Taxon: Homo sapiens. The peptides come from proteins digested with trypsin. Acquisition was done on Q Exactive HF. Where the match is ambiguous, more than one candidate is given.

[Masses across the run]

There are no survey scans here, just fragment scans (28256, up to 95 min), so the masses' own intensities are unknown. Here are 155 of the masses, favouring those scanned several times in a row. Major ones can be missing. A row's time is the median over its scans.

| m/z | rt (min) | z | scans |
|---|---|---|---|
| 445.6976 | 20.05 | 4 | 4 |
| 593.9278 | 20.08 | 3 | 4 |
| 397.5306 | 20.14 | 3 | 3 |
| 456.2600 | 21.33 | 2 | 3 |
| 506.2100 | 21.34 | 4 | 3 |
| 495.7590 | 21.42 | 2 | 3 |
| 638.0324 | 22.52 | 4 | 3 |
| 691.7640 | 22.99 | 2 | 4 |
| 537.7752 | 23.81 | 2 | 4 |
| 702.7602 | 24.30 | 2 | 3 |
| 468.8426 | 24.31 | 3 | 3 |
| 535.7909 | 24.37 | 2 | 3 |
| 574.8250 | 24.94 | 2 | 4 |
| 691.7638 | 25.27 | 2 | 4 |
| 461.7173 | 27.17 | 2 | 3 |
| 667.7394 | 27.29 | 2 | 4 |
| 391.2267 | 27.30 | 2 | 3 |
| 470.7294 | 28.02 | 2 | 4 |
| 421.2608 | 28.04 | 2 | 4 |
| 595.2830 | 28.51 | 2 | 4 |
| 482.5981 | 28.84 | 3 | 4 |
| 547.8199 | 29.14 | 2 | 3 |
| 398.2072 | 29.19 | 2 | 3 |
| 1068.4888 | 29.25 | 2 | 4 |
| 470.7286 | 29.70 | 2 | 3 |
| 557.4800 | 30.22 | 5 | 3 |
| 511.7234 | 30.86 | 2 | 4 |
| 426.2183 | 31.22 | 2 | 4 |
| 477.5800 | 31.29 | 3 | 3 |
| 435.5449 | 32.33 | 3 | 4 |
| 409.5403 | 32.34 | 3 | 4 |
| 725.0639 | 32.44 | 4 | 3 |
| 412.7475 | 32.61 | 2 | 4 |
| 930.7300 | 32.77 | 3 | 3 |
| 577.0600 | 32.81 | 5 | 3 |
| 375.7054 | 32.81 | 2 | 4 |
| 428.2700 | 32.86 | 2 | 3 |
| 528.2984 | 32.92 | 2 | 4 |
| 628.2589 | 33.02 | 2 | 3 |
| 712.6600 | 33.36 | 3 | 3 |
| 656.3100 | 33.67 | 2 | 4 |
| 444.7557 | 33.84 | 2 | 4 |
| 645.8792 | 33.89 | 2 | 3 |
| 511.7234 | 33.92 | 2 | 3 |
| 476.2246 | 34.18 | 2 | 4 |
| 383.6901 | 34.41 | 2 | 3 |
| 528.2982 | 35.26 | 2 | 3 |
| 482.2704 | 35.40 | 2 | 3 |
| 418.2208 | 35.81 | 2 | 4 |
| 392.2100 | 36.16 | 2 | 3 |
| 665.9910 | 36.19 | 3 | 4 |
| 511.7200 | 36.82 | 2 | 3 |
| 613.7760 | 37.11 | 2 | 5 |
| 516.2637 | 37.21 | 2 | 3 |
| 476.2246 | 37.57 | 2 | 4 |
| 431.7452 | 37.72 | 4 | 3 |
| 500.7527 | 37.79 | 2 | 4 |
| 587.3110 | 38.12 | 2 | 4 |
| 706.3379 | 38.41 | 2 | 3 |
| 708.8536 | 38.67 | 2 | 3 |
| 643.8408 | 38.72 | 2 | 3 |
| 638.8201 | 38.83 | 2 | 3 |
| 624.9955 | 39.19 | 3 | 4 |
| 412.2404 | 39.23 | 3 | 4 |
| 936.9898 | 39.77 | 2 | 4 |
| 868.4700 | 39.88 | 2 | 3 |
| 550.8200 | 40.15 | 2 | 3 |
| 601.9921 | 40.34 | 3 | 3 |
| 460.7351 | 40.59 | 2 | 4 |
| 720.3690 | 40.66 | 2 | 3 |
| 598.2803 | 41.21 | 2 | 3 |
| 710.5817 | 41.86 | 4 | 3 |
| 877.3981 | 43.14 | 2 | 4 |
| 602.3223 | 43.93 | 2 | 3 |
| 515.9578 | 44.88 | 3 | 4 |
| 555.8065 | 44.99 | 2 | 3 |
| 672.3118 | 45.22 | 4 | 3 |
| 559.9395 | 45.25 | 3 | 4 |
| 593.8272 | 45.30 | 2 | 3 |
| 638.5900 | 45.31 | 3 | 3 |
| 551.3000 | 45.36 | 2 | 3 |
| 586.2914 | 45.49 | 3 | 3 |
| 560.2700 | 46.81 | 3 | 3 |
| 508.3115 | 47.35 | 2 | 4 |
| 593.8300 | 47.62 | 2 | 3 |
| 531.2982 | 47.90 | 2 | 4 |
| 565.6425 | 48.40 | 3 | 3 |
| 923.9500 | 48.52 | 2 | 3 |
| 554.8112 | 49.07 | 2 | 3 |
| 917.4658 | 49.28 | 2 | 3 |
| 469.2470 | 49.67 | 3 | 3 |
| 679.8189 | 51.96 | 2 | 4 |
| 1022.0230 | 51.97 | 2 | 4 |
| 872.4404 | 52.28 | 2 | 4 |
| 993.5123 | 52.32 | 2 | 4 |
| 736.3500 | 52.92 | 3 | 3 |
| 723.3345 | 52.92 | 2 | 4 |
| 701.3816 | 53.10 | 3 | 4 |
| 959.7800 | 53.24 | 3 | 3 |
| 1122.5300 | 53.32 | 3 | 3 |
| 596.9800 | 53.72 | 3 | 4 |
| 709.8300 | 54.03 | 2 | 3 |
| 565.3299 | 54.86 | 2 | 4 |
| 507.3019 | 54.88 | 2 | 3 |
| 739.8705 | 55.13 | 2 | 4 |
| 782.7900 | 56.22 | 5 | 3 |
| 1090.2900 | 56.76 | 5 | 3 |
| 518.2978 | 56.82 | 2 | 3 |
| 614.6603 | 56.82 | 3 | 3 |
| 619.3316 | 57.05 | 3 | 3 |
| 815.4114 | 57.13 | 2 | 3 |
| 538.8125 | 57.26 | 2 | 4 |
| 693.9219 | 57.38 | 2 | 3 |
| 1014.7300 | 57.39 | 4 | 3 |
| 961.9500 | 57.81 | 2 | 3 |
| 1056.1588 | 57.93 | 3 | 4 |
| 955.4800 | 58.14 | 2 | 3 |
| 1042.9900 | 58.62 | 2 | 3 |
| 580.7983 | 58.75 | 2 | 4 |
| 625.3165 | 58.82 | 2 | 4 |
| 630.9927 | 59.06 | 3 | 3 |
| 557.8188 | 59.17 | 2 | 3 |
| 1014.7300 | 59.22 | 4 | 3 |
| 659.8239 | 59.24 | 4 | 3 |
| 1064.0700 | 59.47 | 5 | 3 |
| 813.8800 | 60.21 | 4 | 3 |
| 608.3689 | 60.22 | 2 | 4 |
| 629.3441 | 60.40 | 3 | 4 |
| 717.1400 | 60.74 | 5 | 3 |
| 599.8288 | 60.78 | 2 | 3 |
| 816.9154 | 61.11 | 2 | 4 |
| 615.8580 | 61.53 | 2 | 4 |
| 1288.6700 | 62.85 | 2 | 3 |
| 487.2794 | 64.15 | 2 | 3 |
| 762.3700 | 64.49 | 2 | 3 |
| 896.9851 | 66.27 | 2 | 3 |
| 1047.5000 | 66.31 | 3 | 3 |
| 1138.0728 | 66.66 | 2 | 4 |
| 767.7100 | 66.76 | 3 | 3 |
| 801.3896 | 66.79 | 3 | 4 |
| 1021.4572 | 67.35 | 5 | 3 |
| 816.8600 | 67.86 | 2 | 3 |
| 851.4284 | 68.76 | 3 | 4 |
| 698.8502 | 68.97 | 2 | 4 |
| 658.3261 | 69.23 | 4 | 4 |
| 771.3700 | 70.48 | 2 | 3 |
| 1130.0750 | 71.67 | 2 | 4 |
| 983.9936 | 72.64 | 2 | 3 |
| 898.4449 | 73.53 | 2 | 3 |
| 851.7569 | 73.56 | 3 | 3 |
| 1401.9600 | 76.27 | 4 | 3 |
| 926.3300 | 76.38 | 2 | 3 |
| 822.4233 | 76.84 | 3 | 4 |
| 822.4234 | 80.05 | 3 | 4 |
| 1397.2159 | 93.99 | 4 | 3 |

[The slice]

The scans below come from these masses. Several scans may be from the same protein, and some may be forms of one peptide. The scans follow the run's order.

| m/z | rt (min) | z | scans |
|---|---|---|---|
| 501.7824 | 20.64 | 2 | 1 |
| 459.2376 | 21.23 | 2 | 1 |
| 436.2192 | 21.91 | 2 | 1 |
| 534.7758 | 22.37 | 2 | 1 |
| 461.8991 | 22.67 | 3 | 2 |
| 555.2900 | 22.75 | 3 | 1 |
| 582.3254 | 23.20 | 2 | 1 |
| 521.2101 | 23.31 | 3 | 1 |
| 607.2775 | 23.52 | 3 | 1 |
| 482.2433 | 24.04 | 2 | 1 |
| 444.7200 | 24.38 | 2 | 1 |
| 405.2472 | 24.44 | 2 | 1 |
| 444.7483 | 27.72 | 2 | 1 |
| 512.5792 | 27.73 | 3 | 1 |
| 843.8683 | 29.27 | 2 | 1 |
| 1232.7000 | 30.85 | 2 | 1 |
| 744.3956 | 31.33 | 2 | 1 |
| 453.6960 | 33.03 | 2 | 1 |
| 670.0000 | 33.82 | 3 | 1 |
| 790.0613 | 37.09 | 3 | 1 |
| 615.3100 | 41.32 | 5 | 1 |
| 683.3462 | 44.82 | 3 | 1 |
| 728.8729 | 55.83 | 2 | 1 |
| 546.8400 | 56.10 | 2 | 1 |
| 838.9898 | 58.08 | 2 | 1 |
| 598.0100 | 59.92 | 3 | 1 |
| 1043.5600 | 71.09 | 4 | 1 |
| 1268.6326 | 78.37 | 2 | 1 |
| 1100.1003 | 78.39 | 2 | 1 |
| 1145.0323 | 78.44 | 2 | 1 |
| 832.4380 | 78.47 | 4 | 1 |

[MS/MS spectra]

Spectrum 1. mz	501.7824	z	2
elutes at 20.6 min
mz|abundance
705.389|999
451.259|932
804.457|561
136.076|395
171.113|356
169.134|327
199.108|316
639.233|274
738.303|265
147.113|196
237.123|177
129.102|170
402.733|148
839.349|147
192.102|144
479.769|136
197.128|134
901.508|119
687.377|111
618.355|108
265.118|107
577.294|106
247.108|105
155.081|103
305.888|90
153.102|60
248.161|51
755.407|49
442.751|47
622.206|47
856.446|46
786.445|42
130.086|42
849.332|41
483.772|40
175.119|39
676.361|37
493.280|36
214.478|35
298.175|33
Peptide matches:
  TPVSDRVTK 99%
Protein: Albumin (ALB, P02768)
Peak annotations:
m/z 129.10: y1-H2O
m/z 130.09: y1-NH3
m/z 147.11: y1
m/z 169.13: int(PV-CO)
m/z 171.11: a2
m/z 197.13: int(PV)
m/z 199.11: b2
m/z 248.16: y2
m/z 298.18: b3
m/z 402.73: y7^2
m/z 451.26: y8^2
m/z 618.36: y5
m/z 687.38: y6-H2O
m/z 705.39: y6
m/z 755.41: b7
m/z 786.45: y7-H2O
m/z 804.46: y7
m/z 856.45: b8
m/z 901.51: y8

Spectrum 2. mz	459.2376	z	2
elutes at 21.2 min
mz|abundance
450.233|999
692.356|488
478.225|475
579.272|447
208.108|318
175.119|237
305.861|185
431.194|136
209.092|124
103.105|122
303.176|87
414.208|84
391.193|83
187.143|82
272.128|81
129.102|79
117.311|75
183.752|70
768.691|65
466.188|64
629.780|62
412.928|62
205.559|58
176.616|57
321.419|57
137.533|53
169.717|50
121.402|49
Peptide matches:
  QPLTSSER 99%
Protein: Interleukin-6 (IL6, P05231)
Peak annotations:
m/z 175.12: y1
m/z 208.11: b2-H2O
m/z 209.09: b2-NH3
m/z 391.19: y3
m/z 450.23: p-H2O^2
m/z 478.23: y4
m/z 579.27: y5
m/z 692.36: y6

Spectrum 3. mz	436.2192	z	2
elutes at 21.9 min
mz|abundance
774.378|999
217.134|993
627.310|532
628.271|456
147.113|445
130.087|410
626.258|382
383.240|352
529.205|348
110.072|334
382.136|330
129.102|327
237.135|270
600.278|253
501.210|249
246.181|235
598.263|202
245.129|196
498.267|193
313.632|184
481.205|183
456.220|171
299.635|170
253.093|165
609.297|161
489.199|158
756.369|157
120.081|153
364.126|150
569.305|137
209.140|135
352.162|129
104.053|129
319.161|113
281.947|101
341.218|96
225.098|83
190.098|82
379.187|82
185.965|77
Peptide matches:
  PFEDHVK 99%
Protein: Albumin (ALB, P02768)
Peak annotations:
m/z 110.07: imm H
m/z 120.08: imm F
m/z 129.10: y1-H2O
m/z 130.09: y1-NH3
m/z 147.11: y1
m/z 209.14: int(HV-CO)
m/z 217.13: a2
m/z 225.10: int(DH-CO)
m/z 237.14: int(HV)
m/z 245.13: b2
m/z 246.18: y2
m/z 253.09: int(DH)
m/z 313.63: b5^2
m/z 352.16: int(DHV)
m/z 364.13: int(EDH-H2O)
m/z 382.14: int(EDH)
m/z 383.24: y3
m/z 481.21: int(EDHV)
m/z 489.20: b4
m/z 498.27: y4
m/z 529.21: int(FEDH)
m/z 598.26: a5
m/z 609.30: y5-H2O
m/z 626.26: b5
m/z 627.31: y5
m/z 756.37: y6-H2O
m/z 774.38: y6

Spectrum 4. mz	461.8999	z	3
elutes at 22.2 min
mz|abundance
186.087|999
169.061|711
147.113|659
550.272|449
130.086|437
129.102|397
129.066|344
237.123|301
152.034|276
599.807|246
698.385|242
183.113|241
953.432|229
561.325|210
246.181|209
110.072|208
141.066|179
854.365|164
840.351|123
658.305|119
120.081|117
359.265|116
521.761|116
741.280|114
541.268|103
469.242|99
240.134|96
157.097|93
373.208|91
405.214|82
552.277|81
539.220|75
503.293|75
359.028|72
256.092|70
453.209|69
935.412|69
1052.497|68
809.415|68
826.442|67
Peptide matches:
  GQVGSEQHSDIVK 99%
Protein: V-set and immunoglobulin domain-containing protein 4 (VSIG4, Q9Y279)
Peak annotations:
m/z 110.07: imm H
m/z 129.10: y1-H2O
m/z 130.09: y1-NH3
m/z 147.11: y1
m/z 157.10: int(VG)
m/z 169.06: b2-NH3
m/z 186.09: b2
m/z 246.18: y2
m/z 359.27: y3
m/z 405.21: y7-NH3^2
m/z 453.21: int(HSDI)
m/z 469.24: y8-H2O^2
m/z 521.76: y9^2
m/z 541.27: y10-H2O^2
m/z 550.27: y10^2
m/z 561.33: y5
m/z 599.81: y11^2
m/z 698.39: y6
m/z 809.42: y7-NH3
m/z 826.44: y7

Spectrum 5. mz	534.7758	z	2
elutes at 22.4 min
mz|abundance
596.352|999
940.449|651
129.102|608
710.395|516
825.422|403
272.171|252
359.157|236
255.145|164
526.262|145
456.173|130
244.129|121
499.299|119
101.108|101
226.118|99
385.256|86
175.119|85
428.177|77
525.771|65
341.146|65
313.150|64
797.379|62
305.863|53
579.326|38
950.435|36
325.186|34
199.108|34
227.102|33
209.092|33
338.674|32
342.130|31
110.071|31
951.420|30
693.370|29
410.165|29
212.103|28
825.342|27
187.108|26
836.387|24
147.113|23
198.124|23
Peptide matches:
  KDDNPNLPR 99%
Protein: Albumin (ALB, P02768)
Peak annotations:
m/z 101.11: a1
m/z 175.12: y1
m/z 212.10: int(NP)
m/z 226.12: b2-H2O
m/z 227.10: b2-NH3
m/z 244.13: b2
m/z 255.15: y2-NH3
m/z 272.17: y2
m/z 325.19: int(PNL)
m/z 341.15: b3-H2O
m/z 342.13: b3-NH3
m/z 359.16: b3
m/z 385.26: y3
m/z 456.17: b4-NH3
m/z 499.30: y4
m/z 525.77: p-H2O^2
m/z 526.26: p-NH3^2
m/z 579.33: y5-NH3
m/z 596.35: y5
m/z 693.37: y6-NH3
m/z 710.40: y6
m/z 797.38: b7
m/z 825.42: y7
m/z 940.45: y8

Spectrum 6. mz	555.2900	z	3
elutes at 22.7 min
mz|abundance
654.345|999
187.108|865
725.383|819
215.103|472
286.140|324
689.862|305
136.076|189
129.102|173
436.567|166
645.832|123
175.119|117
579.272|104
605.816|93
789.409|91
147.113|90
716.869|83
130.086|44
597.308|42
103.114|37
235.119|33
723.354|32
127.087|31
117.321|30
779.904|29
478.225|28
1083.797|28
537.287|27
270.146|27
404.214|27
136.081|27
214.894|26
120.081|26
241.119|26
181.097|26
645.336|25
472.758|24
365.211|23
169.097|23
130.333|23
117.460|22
Compared with scan 2, this peptide measures about 746.39 Da heavier. Recurring here: scan 2's y1, y4 and y5.
Peptide matches:
  DVAAPHRQPLTSSER 99%
Protein: Interleukin-6 (IL6, P05231)
Peak annotations:
m/z 169.10: int(AP)
m/z 175.12: y1
m/z 187.11: a2
m/z 215.10: b2
m/z 235.12: int(PH)
m/z 286.14: b3
m/z 478.23: y4
m/z 537.29: y9^2
m/z 579.27: y5
m/z 597.31: y10-NH3^2
m/z 605.82: y10^2
m/z 645.34: y11-H2O^2
m/z 645.83: y11-NH3^2
m/z 654.35: y11^2
m/z 689.86: y12^2
m/z 716.87: y13-NH3^2
m/z 725.38: y13^2
m/z 789.41: y7

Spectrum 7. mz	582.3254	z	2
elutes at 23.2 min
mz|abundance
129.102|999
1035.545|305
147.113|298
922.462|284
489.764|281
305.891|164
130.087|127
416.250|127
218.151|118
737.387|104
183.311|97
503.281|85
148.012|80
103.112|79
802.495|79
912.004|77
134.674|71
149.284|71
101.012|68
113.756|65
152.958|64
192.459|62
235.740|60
Peptide matches:
  KLGQYASPTAK 99%
Protein: Complement C4-B (C4B, P0C0L5) (or a close relative)
Peak annotations:
m/z 129.10: y1-H2O
m/z 130.09: y1-NH3
m/z 147.11: y1
m/z 218.15: y2
m/z 416.25: y4
m/z 503.28: y5
m/z 737.39: y7
m/z 922.46: y9
m/z 1035.55: y10

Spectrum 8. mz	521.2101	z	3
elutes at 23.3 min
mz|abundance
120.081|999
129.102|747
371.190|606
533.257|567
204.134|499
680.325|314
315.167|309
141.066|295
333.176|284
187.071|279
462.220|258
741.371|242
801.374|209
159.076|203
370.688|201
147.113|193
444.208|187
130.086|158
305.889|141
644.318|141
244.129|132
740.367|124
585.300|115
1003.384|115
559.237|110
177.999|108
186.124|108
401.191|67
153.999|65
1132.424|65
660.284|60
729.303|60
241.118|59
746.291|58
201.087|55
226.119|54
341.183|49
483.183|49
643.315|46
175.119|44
Peptide matches:
  ADDKETC[+119.0041]FAEEGK 40%
Protein: Albumin (ALB, P02768), if the peptide is right
Peak annotations:
m/z 120.08: imm F
m/z 129.10: y1-H2O
m/z 130.09: y1-NH3
m/z 147.11: y1
m/z 159.08: a2
m/z 186.12: y2-H2O
m/z 187.07: b2
m/z 201.09: int(AE)
m/z 204.13: y2
m/z 244.13: int(DK)
m/z 315.17: y3-H2O
m/z 333.18: y3
m/z 444.21: y4-H2O
m/z 462.22: y4
m/z 533.26: y5
m/z 559.24: b5
m/z 660.28: b6
m/z 680.33: y6
m/z 1003.38: y8
m/z 1132.42: y9

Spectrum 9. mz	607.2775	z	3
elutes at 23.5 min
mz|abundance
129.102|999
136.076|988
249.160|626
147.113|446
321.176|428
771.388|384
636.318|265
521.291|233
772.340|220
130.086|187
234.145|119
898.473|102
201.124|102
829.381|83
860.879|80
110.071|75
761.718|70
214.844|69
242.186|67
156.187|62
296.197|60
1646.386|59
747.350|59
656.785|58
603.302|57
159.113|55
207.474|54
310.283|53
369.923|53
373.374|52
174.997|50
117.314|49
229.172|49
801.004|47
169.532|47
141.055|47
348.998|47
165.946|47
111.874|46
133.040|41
Peptide matches:
  KMLFFM[+15.9949]MCHPNFEK with an M+1 precursor 30%
  KMLFFMM[+15.9949]CHPNFEK with an M+1 precursor 25%
Localization is not certain.
Protein: TOG array regulator of axonemal microtubules protein 1 (TOGARAM1, Q9Y4F4), if the peptide is right
Peak annotations (best match):
m/z 110.07: imm H
m/z 129.10: y1-H2O
m/z 130.09: y1-NH3
m/z 147.11: y1
m/z 771.39: y6
m/z 772.34: b12^2

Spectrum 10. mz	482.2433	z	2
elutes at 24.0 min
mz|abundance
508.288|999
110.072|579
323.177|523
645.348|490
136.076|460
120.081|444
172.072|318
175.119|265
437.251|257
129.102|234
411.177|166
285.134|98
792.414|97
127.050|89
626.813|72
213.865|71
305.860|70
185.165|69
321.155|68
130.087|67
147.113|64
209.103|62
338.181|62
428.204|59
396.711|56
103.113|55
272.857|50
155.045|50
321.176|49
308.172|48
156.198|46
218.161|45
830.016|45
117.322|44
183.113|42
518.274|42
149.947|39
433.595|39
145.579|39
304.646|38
Peptide matches:
  GNFHAVYR 99%
Protein: Protein S100-A8 (S100A8, P05109)
Peak annotations:
m/z 110.07: imm H
m/z 120.08: imm F
m/z 136.08: imm Y
m/z 155.05: b2-NH3
m/z 172.07: b2
m/z 175.12: y1
m/z 209.10: int(HA)
m/z 285.13: int(FH)
m/z 308.17: int(HAV)
m/z 321.16: y2-NH3
m/z 323.18: y5^2
m/z 338.18: y2
m/z 396.71: y6^2
m/z 437.25: y3
m/z 508.29: y4
m/z 645.35: y5
m/z 792.41: y6

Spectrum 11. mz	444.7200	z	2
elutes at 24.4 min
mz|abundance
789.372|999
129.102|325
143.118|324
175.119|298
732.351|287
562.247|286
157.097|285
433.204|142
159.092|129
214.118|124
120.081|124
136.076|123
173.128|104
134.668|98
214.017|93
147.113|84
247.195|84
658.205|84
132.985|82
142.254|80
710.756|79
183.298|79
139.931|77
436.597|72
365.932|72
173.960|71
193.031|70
Peptide matches:
  VGGLEEER 90%
Protein: Amyloid beta precursor like protein 2 (APLP2, Q06481)
Peak annotations:
m/z 129.10: a2
m/z 157.10: b2
m/z 175.12: y1
m/z 214.12: b3
m/z 433.20: y3
m/z 562.25: y4
m/z 732.35: y6
m/z 789.37: y7

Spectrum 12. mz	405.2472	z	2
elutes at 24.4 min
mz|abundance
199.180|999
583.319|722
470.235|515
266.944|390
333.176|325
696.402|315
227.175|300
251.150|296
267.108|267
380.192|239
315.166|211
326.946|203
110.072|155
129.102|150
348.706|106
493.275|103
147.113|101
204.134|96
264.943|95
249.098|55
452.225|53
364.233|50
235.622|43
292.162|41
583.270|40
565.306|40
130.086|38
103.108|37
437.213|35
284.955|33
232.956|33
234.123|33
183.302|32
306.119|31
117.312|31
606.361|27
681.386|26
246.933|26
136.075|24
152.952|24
Peptide matches:
  LLLHEGK 99%
Protein: Complement C4-B (C4B, P0C0L5) (or a close relative)
Peak annotations:
m/z 110.07: imm H
m/z 129.10: y1-H2O
m/z 130.09: y1-NH3
m/z 147.11: y1
m/z 199.18: a2
m/z 204.13: y2
m/z 227.18: b2
m/z 235.62: y4^2
m/z 249.10: int(HE-H2O)
m/z 251.15: int(LH)
m/z 267.11: int(HE)
m/z 292.16: y5^2
m/z 315.17: y3-H2O
m/z 333.18: y3
m/z 348.71: y6^2
m/z 364.23: int(LLH)
m/z 380.19: int(LHE)
m/z 437.21: int(LHEG)
m/z 452.23: y4-H2O
m/z 470.24: y4
m/z 493.28: int(LLHE)
m/z 565.31: y5-H2O
m/z 583.32: y5
m/z 606.36: b5
m/z 696.40: y6

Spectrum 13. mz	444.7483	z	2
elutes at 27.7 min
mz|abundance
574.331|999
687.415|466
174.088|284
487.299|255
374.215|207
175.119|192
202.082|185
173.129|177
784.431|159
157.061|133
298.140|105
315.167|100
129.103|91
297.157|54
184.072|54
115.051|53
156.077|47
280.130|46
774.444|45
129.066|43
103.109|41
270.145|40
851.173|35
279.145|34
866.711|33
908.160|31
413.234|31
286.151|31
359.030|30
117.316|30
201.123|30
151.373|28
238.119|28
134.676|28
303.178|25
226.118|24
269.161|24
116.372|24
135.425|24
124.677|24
Peptide matches:
  NSLSLAQR 99%
Protein: Metalloproteinase inhibitor 1 (TIMP1, P01033)
Peak annotations:
m/z 173.13: int(SL-CO)
m/z 174.09: a2
m/z 175.12: y1
m/z 184.07: b2-H2O
m/z 201.12: int(SL)
m/z 202.08: b2
m/z 286.15: y2-NH3
m/z 297.16: b3-H2O
m/z 298.14: b3-NH3
m/z 303.18: y2
m/z 315.17: b3
m/z 374.22: y3
m/z 487.30: y4
m/z 574.33: y5
m/z 687.42: y6
m/z 774.44: y7

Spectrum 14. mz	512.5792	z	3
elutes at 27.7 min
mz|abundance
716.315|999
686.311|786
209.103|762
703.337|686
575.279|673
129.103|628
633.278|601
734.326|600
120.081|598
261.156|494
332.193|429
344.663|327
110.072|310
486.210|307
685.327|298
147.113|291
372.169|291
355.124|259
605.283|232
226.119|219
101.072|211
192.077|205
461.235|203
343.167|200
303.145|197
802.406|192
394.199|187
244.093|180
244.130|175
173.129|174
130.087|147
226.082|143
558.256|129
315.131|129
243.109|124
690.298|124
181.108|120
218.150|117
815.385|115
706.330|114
Peptide matches:
  AHYGGFTVQNEANK 99%
Protein: Fibrinogen beta chain (FGB, P02675)
Peak annotations:
m/z 101.07: imm Q
m/z 110.07: imm H
m/z 120.08: imm F
m/z 129.10: y1-H2O
m/z 130.09: y1-NH3
m/z 147.11: y1
m/z 181.11: a2
m/z 209.10: b2
m/z 226.08: int(NE-H2O)
m/z 243.11: int(QN)
m/z 244.09: int(NE)
m/z 244.13: y2-NH3
m/z 261.16: y2
m/z 315.13: int(NEA)
m/z 332.19: y3
m/z 343.17: y6-H2O^2
m/z 372.17: b3
m/z 461.24: y4
m/z 486.21: b5
m/z 558.26: y5-NH3
m/z 575.28: y5
m/z 605.28: a6
m/z 633.28: b6
m/z 685.33: y6-H2O
m/z 686.31: y6-NH3
m/z 703.34: y6
m/z 706.33: a7
m/z 716.32: b7-H2O
m/z 734.33: b7
m/z 802.41: y7
m/z 815.39: b8-H2O

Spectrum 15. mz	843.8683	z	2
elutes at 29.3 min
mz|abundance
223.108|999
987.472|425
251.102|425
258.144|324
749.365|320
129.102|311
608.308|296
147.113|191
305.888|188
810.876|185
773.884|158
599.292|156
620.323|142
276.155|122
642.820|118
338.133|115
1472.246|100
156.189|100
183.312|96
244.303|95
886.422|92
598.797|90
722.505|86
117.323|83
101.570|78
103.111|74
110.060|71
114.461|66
Peptide matches:
  SYSCQVMHEGSTVEK with an M+2 precursor 85%
  SYSCQ[+0.9840]VMHEGSTVEK with an M+1 precursor 5%
A deamidated peptide is hard to tell from a heavier isotope of the unmodified one.
Protein: Immunoglobulin lambda-like polypeptide 1 (IGLL1, P15814)
Peak annotations (best match):
m/z 129.10: y1-H2O
m/z 147.11: y1
m/z 223.11: a2
m/z 251.10: b2
m/z 258.14: y2-H2O
m/z 276.16: y2
m/z 338.13: b3
m/z 620.32: y6
m/z 749.37: y7
m/z 886.42: y8

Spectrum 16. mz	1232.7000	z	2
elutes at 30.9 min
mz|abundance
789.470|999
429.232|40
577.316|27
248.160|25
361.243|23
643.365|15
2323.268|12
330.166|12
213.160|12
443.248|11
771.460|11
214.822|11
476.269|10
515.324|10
Peptide matches: no peptide assigned

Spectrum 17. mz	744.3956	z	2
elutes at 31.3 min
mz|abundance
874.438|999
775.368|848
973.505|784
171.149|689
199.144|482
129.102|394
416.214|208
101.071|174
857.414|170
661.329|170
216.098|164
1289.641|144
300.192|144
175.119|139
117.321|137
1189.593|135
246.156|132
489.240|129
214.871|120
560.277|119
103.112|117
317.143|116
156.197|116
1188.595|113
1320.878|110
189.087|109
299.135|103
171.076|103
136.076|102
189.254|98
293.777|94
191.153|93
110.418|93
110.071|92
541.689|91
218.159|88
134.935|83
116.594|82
Peptide matches:
  VVTSQVVNTANEAR 99%
Protein: Inter-alpha-trypsin inhibitor heavy chain H1 (ITIH1, P19827)
Peak annotations:
m/z 101.07: imm Q
m/z 171.08: int(TS-H2O)
m/z 171.15: a2
m/z 175.12: y1
m/z 189.09: int(TS)
m/z 199.14: b2
m/z 216.10: int(SQ)
m/z 246.16: y2
m/z 299.14: int(TSQ-H2O)
m/z 300.19: b3
m/z 317.14: int(TSQ)
m/z 416.21: int(VTSQ)
m/z 489.24: y4
m/z 560.28: y5
m/z 661.33: y6
m/z 775.37: y7
m/z 857.41: y8-NH3
m/z 874.44: y8
m/z 973.51: y9
m/z 1188.60: y11
m/z 1189.59: y11 13C
m/z 1289.64: y12

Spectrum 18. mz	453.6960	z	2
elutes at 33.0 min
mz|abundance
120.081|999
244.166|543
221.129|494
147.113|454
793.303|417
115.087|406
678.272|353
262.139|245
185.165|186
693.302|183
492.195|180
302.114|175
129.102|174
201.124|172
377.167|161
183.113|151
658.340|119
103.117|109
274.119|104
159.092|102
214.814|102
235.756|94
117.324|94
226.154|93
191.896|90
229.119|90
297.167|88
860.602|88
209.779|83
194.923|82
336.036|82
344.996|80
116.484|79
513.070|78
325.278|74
Peptide matches:
  IDWDDDK 99%
Protein: Immunoglobulin heavy variable 2-70D (IGHV2-70D, A0A0C4DH43) (or a close relative)
Peak annotations:
m/z 129.10: y1-H2O
m/z 147.11: y1
m/z 159.09: imm W
m/z 201.12: a2
m/z 229.12: b2
m/z 262.14: y2
m/z 377.17: y3
m/z 492.20: y4
m/z 678.27: y5
m/z 793.30: y6

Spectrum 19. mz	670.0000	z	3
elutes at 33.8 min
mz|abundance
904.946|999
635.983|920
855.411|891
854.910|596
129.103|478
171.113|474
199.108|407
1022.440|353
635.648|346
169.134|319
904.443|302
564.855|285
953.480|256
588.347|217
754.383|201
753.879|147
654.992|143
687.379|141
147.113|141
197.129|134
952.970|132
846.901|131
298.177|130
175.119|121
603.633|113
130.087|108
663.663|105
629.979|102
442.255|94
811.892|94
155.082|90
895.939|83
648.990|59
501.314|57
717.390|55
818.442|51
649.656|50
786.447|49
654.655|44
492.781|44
Peptide matches:
  TPVSDRVTKCCTESLVNR 90%
Protein: Albumin (ALB, P02768)
Peak annotations:
m/z 171.11: a2
m/z 175.12: y1
m/z 199.11: b2
m/z 298.18: b3
m/z 492.78: b9^2
m/z 501.31: y4
m/z 588.35: y5
m/z 717.39: y6
m/z 818.44: y7

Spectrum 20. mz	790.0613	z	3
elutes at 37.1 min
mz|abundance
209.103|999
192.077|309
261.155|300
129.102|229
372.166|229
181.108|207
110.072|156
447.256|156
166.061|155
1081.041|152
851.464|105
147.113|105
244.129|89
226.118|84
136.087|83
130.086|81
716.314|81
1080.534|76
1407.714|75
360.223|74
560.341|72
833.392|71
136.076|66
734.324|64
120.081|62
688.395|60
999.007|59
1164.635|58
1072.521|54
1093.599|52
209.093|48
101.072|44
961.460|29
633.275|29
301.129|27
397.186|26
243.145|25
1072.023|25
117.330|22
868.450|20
Against scan 14, this peptide measures about 832.45 Da heavier. The peaks in common include scan 14's b2, b3, b6, b7, y1 and y2. Shifted by that mass: scan 14's y3 to 1164.64 (y10 here), y5 to 1407.71 (y12 here).
Peptide matches:
  AHYGGFTVQNEANKYQISVNK 99%
Protein: Fibrinogen beta chain (FGB, P02675)
Peak annotations:
m/z 101.07: imm Q
m/z 110.07: imm H
m/z 120.08: imm F
m/z 129.10: y1-H2O
m/z 130.09: y1-NH3
m/z 136.08: imm Y
m/z 147.11: y1
m/z 181.11: a2
m/z 209.10: b2
m/z 243.15: y2-H2O
m/z 244.13: y2-NH3
m/z 261.16: y2
m/z 301.13: int(HY)
m/z 360.22: y3
m/z 372.17: b3
m/z 447.26: y4
m/z 560.34: y5
m/z 633.28: b6
m/z 688.40: y6
m/z 716.31: b7-H2O
m/z 734.32: b7
m/z 833.39: b8
m/z 851.46: y7
m/z 868.45: y15^2
m/z 961.46: b9
m/z 999.01: y18^2
m/z 1072.02: y19-NH3^2
m/z 1072.52: y19-NH3^2 13C
m/z 1080.53: y19^2
m/z 1081.04: y19^2 13C
m/z 1093.60: y9
m/z 1164.64: y10
m/z 1407.71: y12

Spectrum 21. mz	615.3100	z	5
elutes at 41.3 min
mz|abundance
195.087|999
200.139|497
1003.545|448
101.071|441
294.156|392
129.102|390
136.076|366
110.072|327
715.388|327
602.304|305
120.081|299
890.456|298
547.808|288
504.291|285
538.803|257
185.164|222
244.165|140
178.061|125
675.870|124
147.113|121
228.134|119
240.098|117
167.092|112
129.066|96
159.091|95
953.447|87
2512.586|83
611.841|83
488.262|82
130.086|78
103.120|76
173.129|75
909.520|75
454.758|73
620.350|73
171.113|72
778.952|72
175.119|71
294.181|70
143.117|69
Peptide matches:
  GHVLFRPTVSQQQSCPTCSTSLLNGHFK 90%
Protein: Inter-alpha-trypsin inhibitor heavy chain H1 (ITIH1, P19827)
Peak annotations:
m/z 101.07: imm Q
m/z 110.07: imm H
m/z 120.08: imm F
m/z 129.10: y1-H2O
m/z 130.09: y1-NH3
m/z 147.11: y1
m/z 167.09: a2
m/z 195.09: b2
m/z 200.14: int(LN-CO)
m/z 228.13: int(LN)
m/z 294.16: b3
m/z 294.18: y2
m/z 454.76: b8^2
m/z 488.26: y4
m/z 504.29: b9^2
m/z 538.80: b10-H2O^2
m/z 547.81: b10^2
m/z 602.30: y5
m/z 611.84: b11^2
m/z 675.87: b12^2
m/z 715.39: y6

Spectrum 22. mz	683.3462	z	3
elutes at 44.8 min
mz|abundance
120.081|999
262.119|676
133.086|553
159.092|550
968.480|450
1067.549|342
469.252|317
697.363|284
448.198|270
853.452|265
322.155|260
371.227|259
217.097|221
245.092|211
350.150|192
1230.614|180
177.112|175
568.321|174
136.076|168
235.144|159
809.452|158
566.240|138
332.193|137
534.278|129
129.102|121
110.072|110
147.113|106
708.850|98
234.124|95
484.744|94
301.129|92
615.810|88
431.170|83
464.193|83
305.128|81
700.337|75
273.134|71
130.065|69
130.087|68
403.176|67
Peptide matches:
  EVQFKWYVDGVEVHNAK 99%
Protein: Immunoglobulin heavy constant gamma 3 (IGHG3, P01860)
Peak annotations:
m/z 110.07: imm H
m/z 120.08: imm F
m/z 129.10: y1-H2O
m/z 130.09: y1-NH3
m/z 136.08: imm Y
m/z 147.11: y1
m/z 159.09: imm W
m/z 322.16: int(WY-CO)
m/z 332.19: y3
m/z 350.15: int(WY)
m/z 469.25: y4
m/z 484.74: y9^2
m/z 534.28: y10^2
m/z 568.32: y5
m/z 615.81: y11^2
m/z 697.36: y6
m/z 700.34: y12-NH3^2
m/z 708.85: y12^2
m/z 853.45: y8
m/z 968.48: y9
m/z 1067.55: y10
m/z 1230.61: y11

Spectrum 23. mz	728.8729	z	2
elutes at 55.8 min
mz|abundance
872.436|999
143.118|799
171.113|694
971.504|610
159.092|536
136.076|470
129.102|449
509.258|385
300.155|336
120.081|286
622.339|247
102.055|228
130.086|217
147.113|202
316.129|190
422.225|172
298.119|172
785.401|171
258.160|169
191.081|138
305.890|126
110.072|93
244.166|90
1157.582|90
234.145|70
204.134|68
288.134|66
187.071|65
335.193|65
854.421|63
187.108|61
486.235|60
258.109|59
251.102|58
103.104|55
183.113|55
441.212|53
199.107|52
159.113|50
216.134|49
Peptide matches: unknown

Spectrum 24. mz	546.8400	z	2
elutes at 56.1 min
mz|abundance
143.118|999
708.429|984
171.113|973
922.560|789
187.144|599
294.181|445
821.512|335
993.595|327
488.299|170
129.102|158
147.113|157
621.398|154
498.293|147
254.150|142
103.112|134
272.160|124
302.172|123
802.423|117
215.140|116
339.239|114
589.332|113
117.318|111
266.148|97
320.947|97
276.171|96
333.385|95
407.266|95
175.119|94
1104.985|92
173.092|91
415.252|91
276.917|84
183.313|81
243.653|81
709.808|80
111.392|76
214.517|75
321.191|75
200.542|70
Peptide matches:
  VATLSTLLFK 99%
Protein: V-set and immunoglobulin domain-containing protein 4 (VSIG4, Q9Y279)
Peak annotations:
m/z 129.10: y1-H2O
m/z 143.12: a2
m/z 147.11: y1
m/z 171.11: b2
m/z 173.09: int(AT)
m/z 187.14: int(TL-CO)
m/z 215.14: int(TL)
m/z 254.15: b3-H2O
m/z 272.16: b3
m/z 276.17: y2-H2O
m/z 294.18: y2
m/z 302.17: int(TLS)
m/z 407.27: y3
m/z 415.25: int(LSTL)
m/z 488.30: y9-H2O^2
m/z 621.40: y5
m/z 708.43: y6
m/z 821.51: y7
m/z 922.56: y8
m/z 993.60: y9

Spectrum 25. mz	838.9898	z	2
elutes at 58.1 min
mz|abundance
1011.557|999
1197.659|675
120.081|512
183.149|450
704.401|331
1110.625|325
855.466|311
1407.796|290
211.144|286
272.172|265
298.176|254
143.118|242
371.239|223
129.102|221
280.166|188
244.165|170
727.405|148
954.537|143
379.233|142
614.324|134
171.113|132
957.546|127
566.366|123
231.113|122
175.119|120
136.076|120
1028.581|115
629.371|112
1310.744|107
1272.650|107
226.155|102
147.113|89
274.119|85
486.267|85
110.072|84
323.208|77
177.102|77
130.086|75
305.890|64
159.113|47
Peptide matches:
  LGVPLSVGVQLQDVPR 99%
Protein: Complement C4-B (C4B, P0C0L5) (or a close relative)
Peak annotations:
m/z 143.12: a2
m/z 171.11: b2
m/z 175.12: y1
m/z 183.15: int(PL-CO)
m/z 211.14: int(PL)
m/z 272.17: y2
m/z 280.17: int(PLS-H2O)
m/z 298.18: int(PLS)
m/z 371.24: y3
m/z 486.27: y4
m/z 614.32: y5
m/z 704.40: y13^2
m/z 727.41: y6
m/z 855.47: y7
m/z 954.54: y8
m/z 1011.56: y9
m/z 1110.63: y10
m/z 1197.66: y11
m/z 1310.74: y12
m/z 1407.80: y13

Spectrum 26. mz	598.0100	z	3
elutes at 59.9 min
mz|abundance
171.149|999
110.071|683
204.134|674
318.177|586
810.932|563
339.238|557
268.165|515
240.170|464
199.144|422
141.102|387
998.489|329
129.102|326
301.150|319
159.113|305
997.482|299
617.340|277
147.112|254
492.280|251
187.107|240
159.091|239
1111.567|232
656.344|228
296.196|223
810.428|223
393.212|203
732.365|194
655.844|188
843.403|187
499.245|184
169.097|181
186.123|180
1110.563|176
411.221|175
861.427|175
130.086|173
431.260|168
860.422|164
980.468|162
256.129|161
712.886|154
Peptide matches:
  VPGLIEGNEYRFRIK with an M+1 precursor 60%
Protein: Titin (TTN, Q8WZ42), if the peptide is right
Peak annotations:
m/z 129.10: y1-H2O
m/z 130.09: y1-NH3
m/z 147.11: y1
m/z 656.34: y10^2
m/z 712.89: y11^2

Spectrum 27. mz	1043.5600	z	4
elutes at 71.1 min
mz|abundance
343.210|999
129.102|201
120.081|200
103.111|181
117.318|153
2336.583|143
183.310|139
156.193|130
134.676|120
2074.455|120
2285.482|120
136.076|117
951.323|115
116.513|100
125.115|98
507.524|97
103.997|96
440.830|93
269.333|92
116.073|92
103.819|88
Peptide matches: no confident match

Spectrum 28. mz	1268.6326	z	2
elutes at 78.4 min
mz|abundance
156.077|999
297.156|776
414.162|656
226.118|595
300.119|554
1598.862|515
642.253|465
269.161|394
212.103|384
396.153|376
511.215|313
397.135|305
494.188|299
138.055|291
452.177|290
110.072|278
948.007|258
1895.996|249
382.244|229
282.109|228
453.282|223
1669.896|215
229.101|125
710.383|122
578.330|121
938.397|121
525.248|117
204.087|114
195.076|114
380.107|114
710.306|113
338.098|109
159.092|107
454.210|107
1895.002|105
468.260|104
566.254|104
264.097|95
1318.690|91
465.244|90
Peptide matches:
  NPSDPMPQAPALWIETTAYALLH 90%
Protein: Complement C4-B (C4B, P0C0L5) (or a close relative)
Peak annotations:
m/z 110.07: imm H
m/z 156.08: y1
m/z 159.09: imm W
m/z 195.08: b2-NH3
m/z 212.10: b2
m/z 226.12: int(PQ)
m/z 229.10: int(PM)
m/z 269.16: y2
m/z 282.11: b3-NH3
m/z 297.16: int(PQA)
m/z 300.12: int(PSD)
m/z 382.24: y3
m/z 396.15: b4-H2O
m/z 397.14: b4-NH3
m/z 414.16: b4
m/z 453.28: y4
m/z 454.21: int(PMPQ)
m/z 465.24: int(PQAPA)
m/z 468.26: int(PALW)
m/z 494.19: b5-NH3
m/z 511.22: b5
m/z 525.25: int(PMPQA)
m/z 578.33: int(PQAPAL)
m/z 642.25: b6
m/z 710.38: int(PALWIE)
m/z 938.40: b9
m/z 948.01: y17^2
m/z 1598.86: y14
m/z 1669.90: y15
m/z 1895.00: y17

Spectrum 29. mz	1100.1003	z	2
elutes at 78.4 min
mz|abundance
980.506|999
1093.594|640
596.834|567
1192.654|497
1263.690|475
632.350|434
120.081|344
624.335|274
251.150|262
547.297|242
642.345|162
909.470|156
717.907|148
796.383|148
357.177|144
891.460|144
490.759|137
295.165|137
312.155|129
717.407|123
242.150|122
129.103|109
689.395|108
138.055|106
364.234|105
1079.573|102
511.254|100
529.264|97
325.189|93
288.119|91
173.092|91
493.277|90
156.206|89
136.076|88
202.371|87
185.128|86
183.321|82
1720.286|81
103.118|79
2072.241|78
Peptide matches:
  LHLETDSLALVALGALDTALY 99%
Protein: Complement C4-B (C4B, P0C0L5) (or a close relative)
Peak annotations:
m/z 136.08: imm Y
m/z 173.09: int(TA)
m/z 185.13: int(LA)
m/z 242.15: int(ALG)
m/z 251.15: b2
m/z 288.12: int(DTA)
m/z 295.17: y2
m/z 357.18: int(GALD)
m/z 364.23: b3
m/z 493.28: b4
m/z 547.30: b10^2
m/z 596.83: b11^2
m/z 632.35: b12^2
m/z 717.41: b14^2
m/z 717.91: b14^2 13C
m/z 796.38: b7
m/z 891.46: b8-H2O
m/z 909.47: b8
m/z 980.51: b9
m/z 1093.59: b10
m/z 1192.65: b11
m/z 1263.69: b12

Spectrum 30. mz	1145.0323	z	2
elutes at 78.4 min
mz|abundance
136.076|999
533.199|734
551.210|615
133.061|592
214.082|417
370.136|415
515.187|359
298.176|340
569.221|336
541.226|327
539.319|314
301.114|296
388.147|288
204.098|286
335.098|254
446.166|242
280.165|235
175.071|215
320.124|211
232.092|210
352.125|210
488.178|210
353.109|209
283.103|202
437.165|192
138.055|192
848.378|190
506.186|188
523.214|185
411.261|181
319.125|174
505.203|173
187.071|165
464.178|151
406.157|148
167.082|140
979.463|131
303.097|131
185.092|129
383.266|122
Peptide matches: unidentified

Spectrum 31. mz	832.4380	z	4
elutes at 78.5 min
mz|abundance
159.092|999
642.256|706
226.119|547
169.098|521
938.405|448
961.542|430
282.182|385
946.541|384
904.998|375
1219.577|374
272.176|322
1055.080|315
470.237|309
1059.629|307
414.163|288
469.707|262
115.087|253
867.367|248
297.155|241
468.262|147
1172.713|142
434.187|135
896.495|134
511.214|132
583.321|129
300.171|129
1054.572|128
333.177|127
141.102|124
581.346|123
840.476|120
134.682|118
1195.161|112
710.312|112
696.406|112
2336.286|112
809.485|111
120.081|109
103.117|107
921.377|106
Relative to scan 28, this peptide measures about 790.47 Da heavier. Shared peaks include scan 28's b4, b5, b6 and b9. Moved by the same mass: scan 28's y1 to 946.54 (y8 here), y2 to 1059.63 (y9 here), y3 to 1172.71 (y10 here).
Peptide matches:
  NPSDPMPQAPALWIETTAYALLHLLLHEGK 95%
Protein: Complement C4-B (C4B, P0C0L5) (or a close relative)
Peak annotations:
m/z 141.10: int(AP-CO)
m/z 159.09: imm W
m/z 169.10: int(AP)
m/z 226.12: int(PQ)
m/z 272.18: int(LW-CO)
m/z 282.18: int(PAL)
m/z 297.16: int(PQA)
m/z 300.17: int(LW)
m/z 333.18: y3
m/z 414.16: b4
m/z 468.26: int(PALW)
m/z 470.24: y4
m/z 511.21: b5
m/z 581.35: int(PALWI)
m/z 583.32: y5
m/z 642.26: b6
m/z 696.41: y6
m/z 809.49: y7
m/z 840.48: y15^2
m/z 867.37: b8
m/z 896.50: y16-NH3^2
m/z 905.00: y16^2
m/z 921.38: b9-NH3
m/z 938.41: b9
m/z 946.54: y8
m/z 961.54: y17^2
m/z 1054.57: y18^2
m/z 1055.08: y18^2 13C
m/z 1059.63: y9
m/z 1172.71: y10
m/z 1195.16: y21^2
m/z 1219.58: b12

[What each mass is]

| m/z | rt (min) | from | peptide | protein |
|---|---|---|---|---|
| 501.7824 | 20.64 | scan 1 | TPVSDRVTK | ALB |
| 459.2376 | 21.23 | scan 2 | QPLTSSER | IL6 |
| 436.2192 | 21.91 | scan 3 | PFEDHVK | ALB |
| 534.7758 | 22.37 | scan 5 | KDDNPNLPR | ALB |
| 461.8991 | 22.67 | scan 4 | GQVGSEQHSDIVK | VSIG4 |
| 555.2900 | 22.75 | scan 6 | DVAAPHRQPLTSSER | IL6 |
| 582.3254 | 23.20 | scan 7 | KLGQYASPTAK | C4B (or a close relative) |
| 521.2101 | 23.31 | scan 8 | ADDKETC[+119.0041]FAEEGK (only a guess) | ALB, if the peptide is right |
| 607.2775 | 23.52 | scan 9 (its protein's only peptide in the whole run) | KMLFFM[+15.9949]MCHPNFEK with an M+1 precursor (only a guess) | TOGARAM1, if the peptide is right (rests on one peptide) |
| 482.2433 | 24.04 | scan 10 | GNFHAVYR | S100A8 |
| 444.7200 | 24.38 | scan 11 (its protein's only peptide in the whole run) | VGGLEEER | APLP2 (rests on one peptide) |
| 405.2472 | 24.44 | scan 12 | LLLHEGK | C4B (or a close relative) |
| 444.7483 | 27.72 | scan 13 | NSLSLAQR | TIMP1 |
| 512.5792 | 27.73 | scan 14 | AHYGGFTVQNEANK | FGB |
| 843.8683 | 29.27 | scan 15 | SYSCQVMHEGSTVEK with an M+2 precursor | IGLL1 |
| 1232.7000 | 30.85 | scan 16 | not assigned | - |
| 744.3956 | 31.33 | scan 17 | VVTSQVVNTANEAR | ITIH1 |
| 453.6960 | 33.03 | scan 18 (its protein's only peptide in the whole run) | IDWDDDK | IGHV2-70D (or a close relative) (rests on one peptide) |
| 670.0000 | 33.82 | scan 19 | TPVSDRVTKCCTESLVNR | ALB |
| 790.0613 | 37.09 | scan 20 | AHYGGFTVQNEANKYQISVNK | FGB |
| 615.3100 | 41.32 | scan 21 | GHVLFRPTVSQQQSCPTCSTSLLNGHFK | ITIH1 |
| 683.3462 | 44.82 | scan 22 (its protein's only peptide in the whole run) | EVQFKWYVDGVEVHNAK | IGHG3 (rests on one peptide) |
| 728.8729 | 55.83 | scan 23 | not assigned | - |
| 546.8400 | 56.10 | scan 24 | VATLSTLLFK | VSIG4 |
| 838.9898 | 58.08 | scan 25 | LGVPLSVGVQLQDVPR | C4B (or a close relative) |
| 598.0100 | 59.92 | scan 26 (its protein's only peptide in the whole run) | VPGLIEGNEYRFRIK with an M+1 precursor (uncertain) | TTN, if the peptide is right (rests on one peptide) |
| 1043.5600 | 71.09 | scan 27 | not assigned | - |
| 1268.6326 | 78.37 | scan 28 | NPSDPMPQAPALWIETTAYALLH | C4B (or a close relative) |
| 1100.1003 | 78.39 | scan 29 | LHLETDSLALVALGALDTALY | C4B (or a close relative) |
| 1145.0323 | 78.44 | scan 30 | not assigned | - |
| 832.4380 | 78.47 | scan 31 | NPSDPMPQAPALWIETTAYALLHLLLHEGK | C4B (or a close relative) |

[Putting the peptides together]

- Scans 1, 3, 5 and 19: 4 peptides of Albumin (ALB, P02768). These scans cover residues 59-65, 130-138 and 491-508 of its 609 residues. Scan 8 may belong here too.
- Scans 2 and 6: 2 peptides of Interleukin-6 (IL6, P05231). These scans cover residues 38-52 of its 212 residues.
- Scans 4 and 24: 2 peptides of V-set and immunoglobulin domain-containing protein 4 (VSIG4, Q9Y279). These scans cover residues 190-199 and 215-227 of its 399 residues.
- Scans 7, 12, 25, 28, 29 and 31: 6 peptides of Complement C4-B (C4B, P0C0L5). These scans cover residues 33-48, 589-609, 690-700 and 1249-1278 of its 1744 residues. Each could also come from a close relative.
- Scans 14 and 20: 2 peptides of Fibrinogen beta chain (FGB, P02675). These scans cover residues 354-374 of its 491 residues.
- Scans 17 and 21: 2 peptides of Inter-alpha-trypsin inhibitor heavy chain H1 (ITIH1, P19827). These scans cover residues 70-83 and 230-257 of its 911 residues.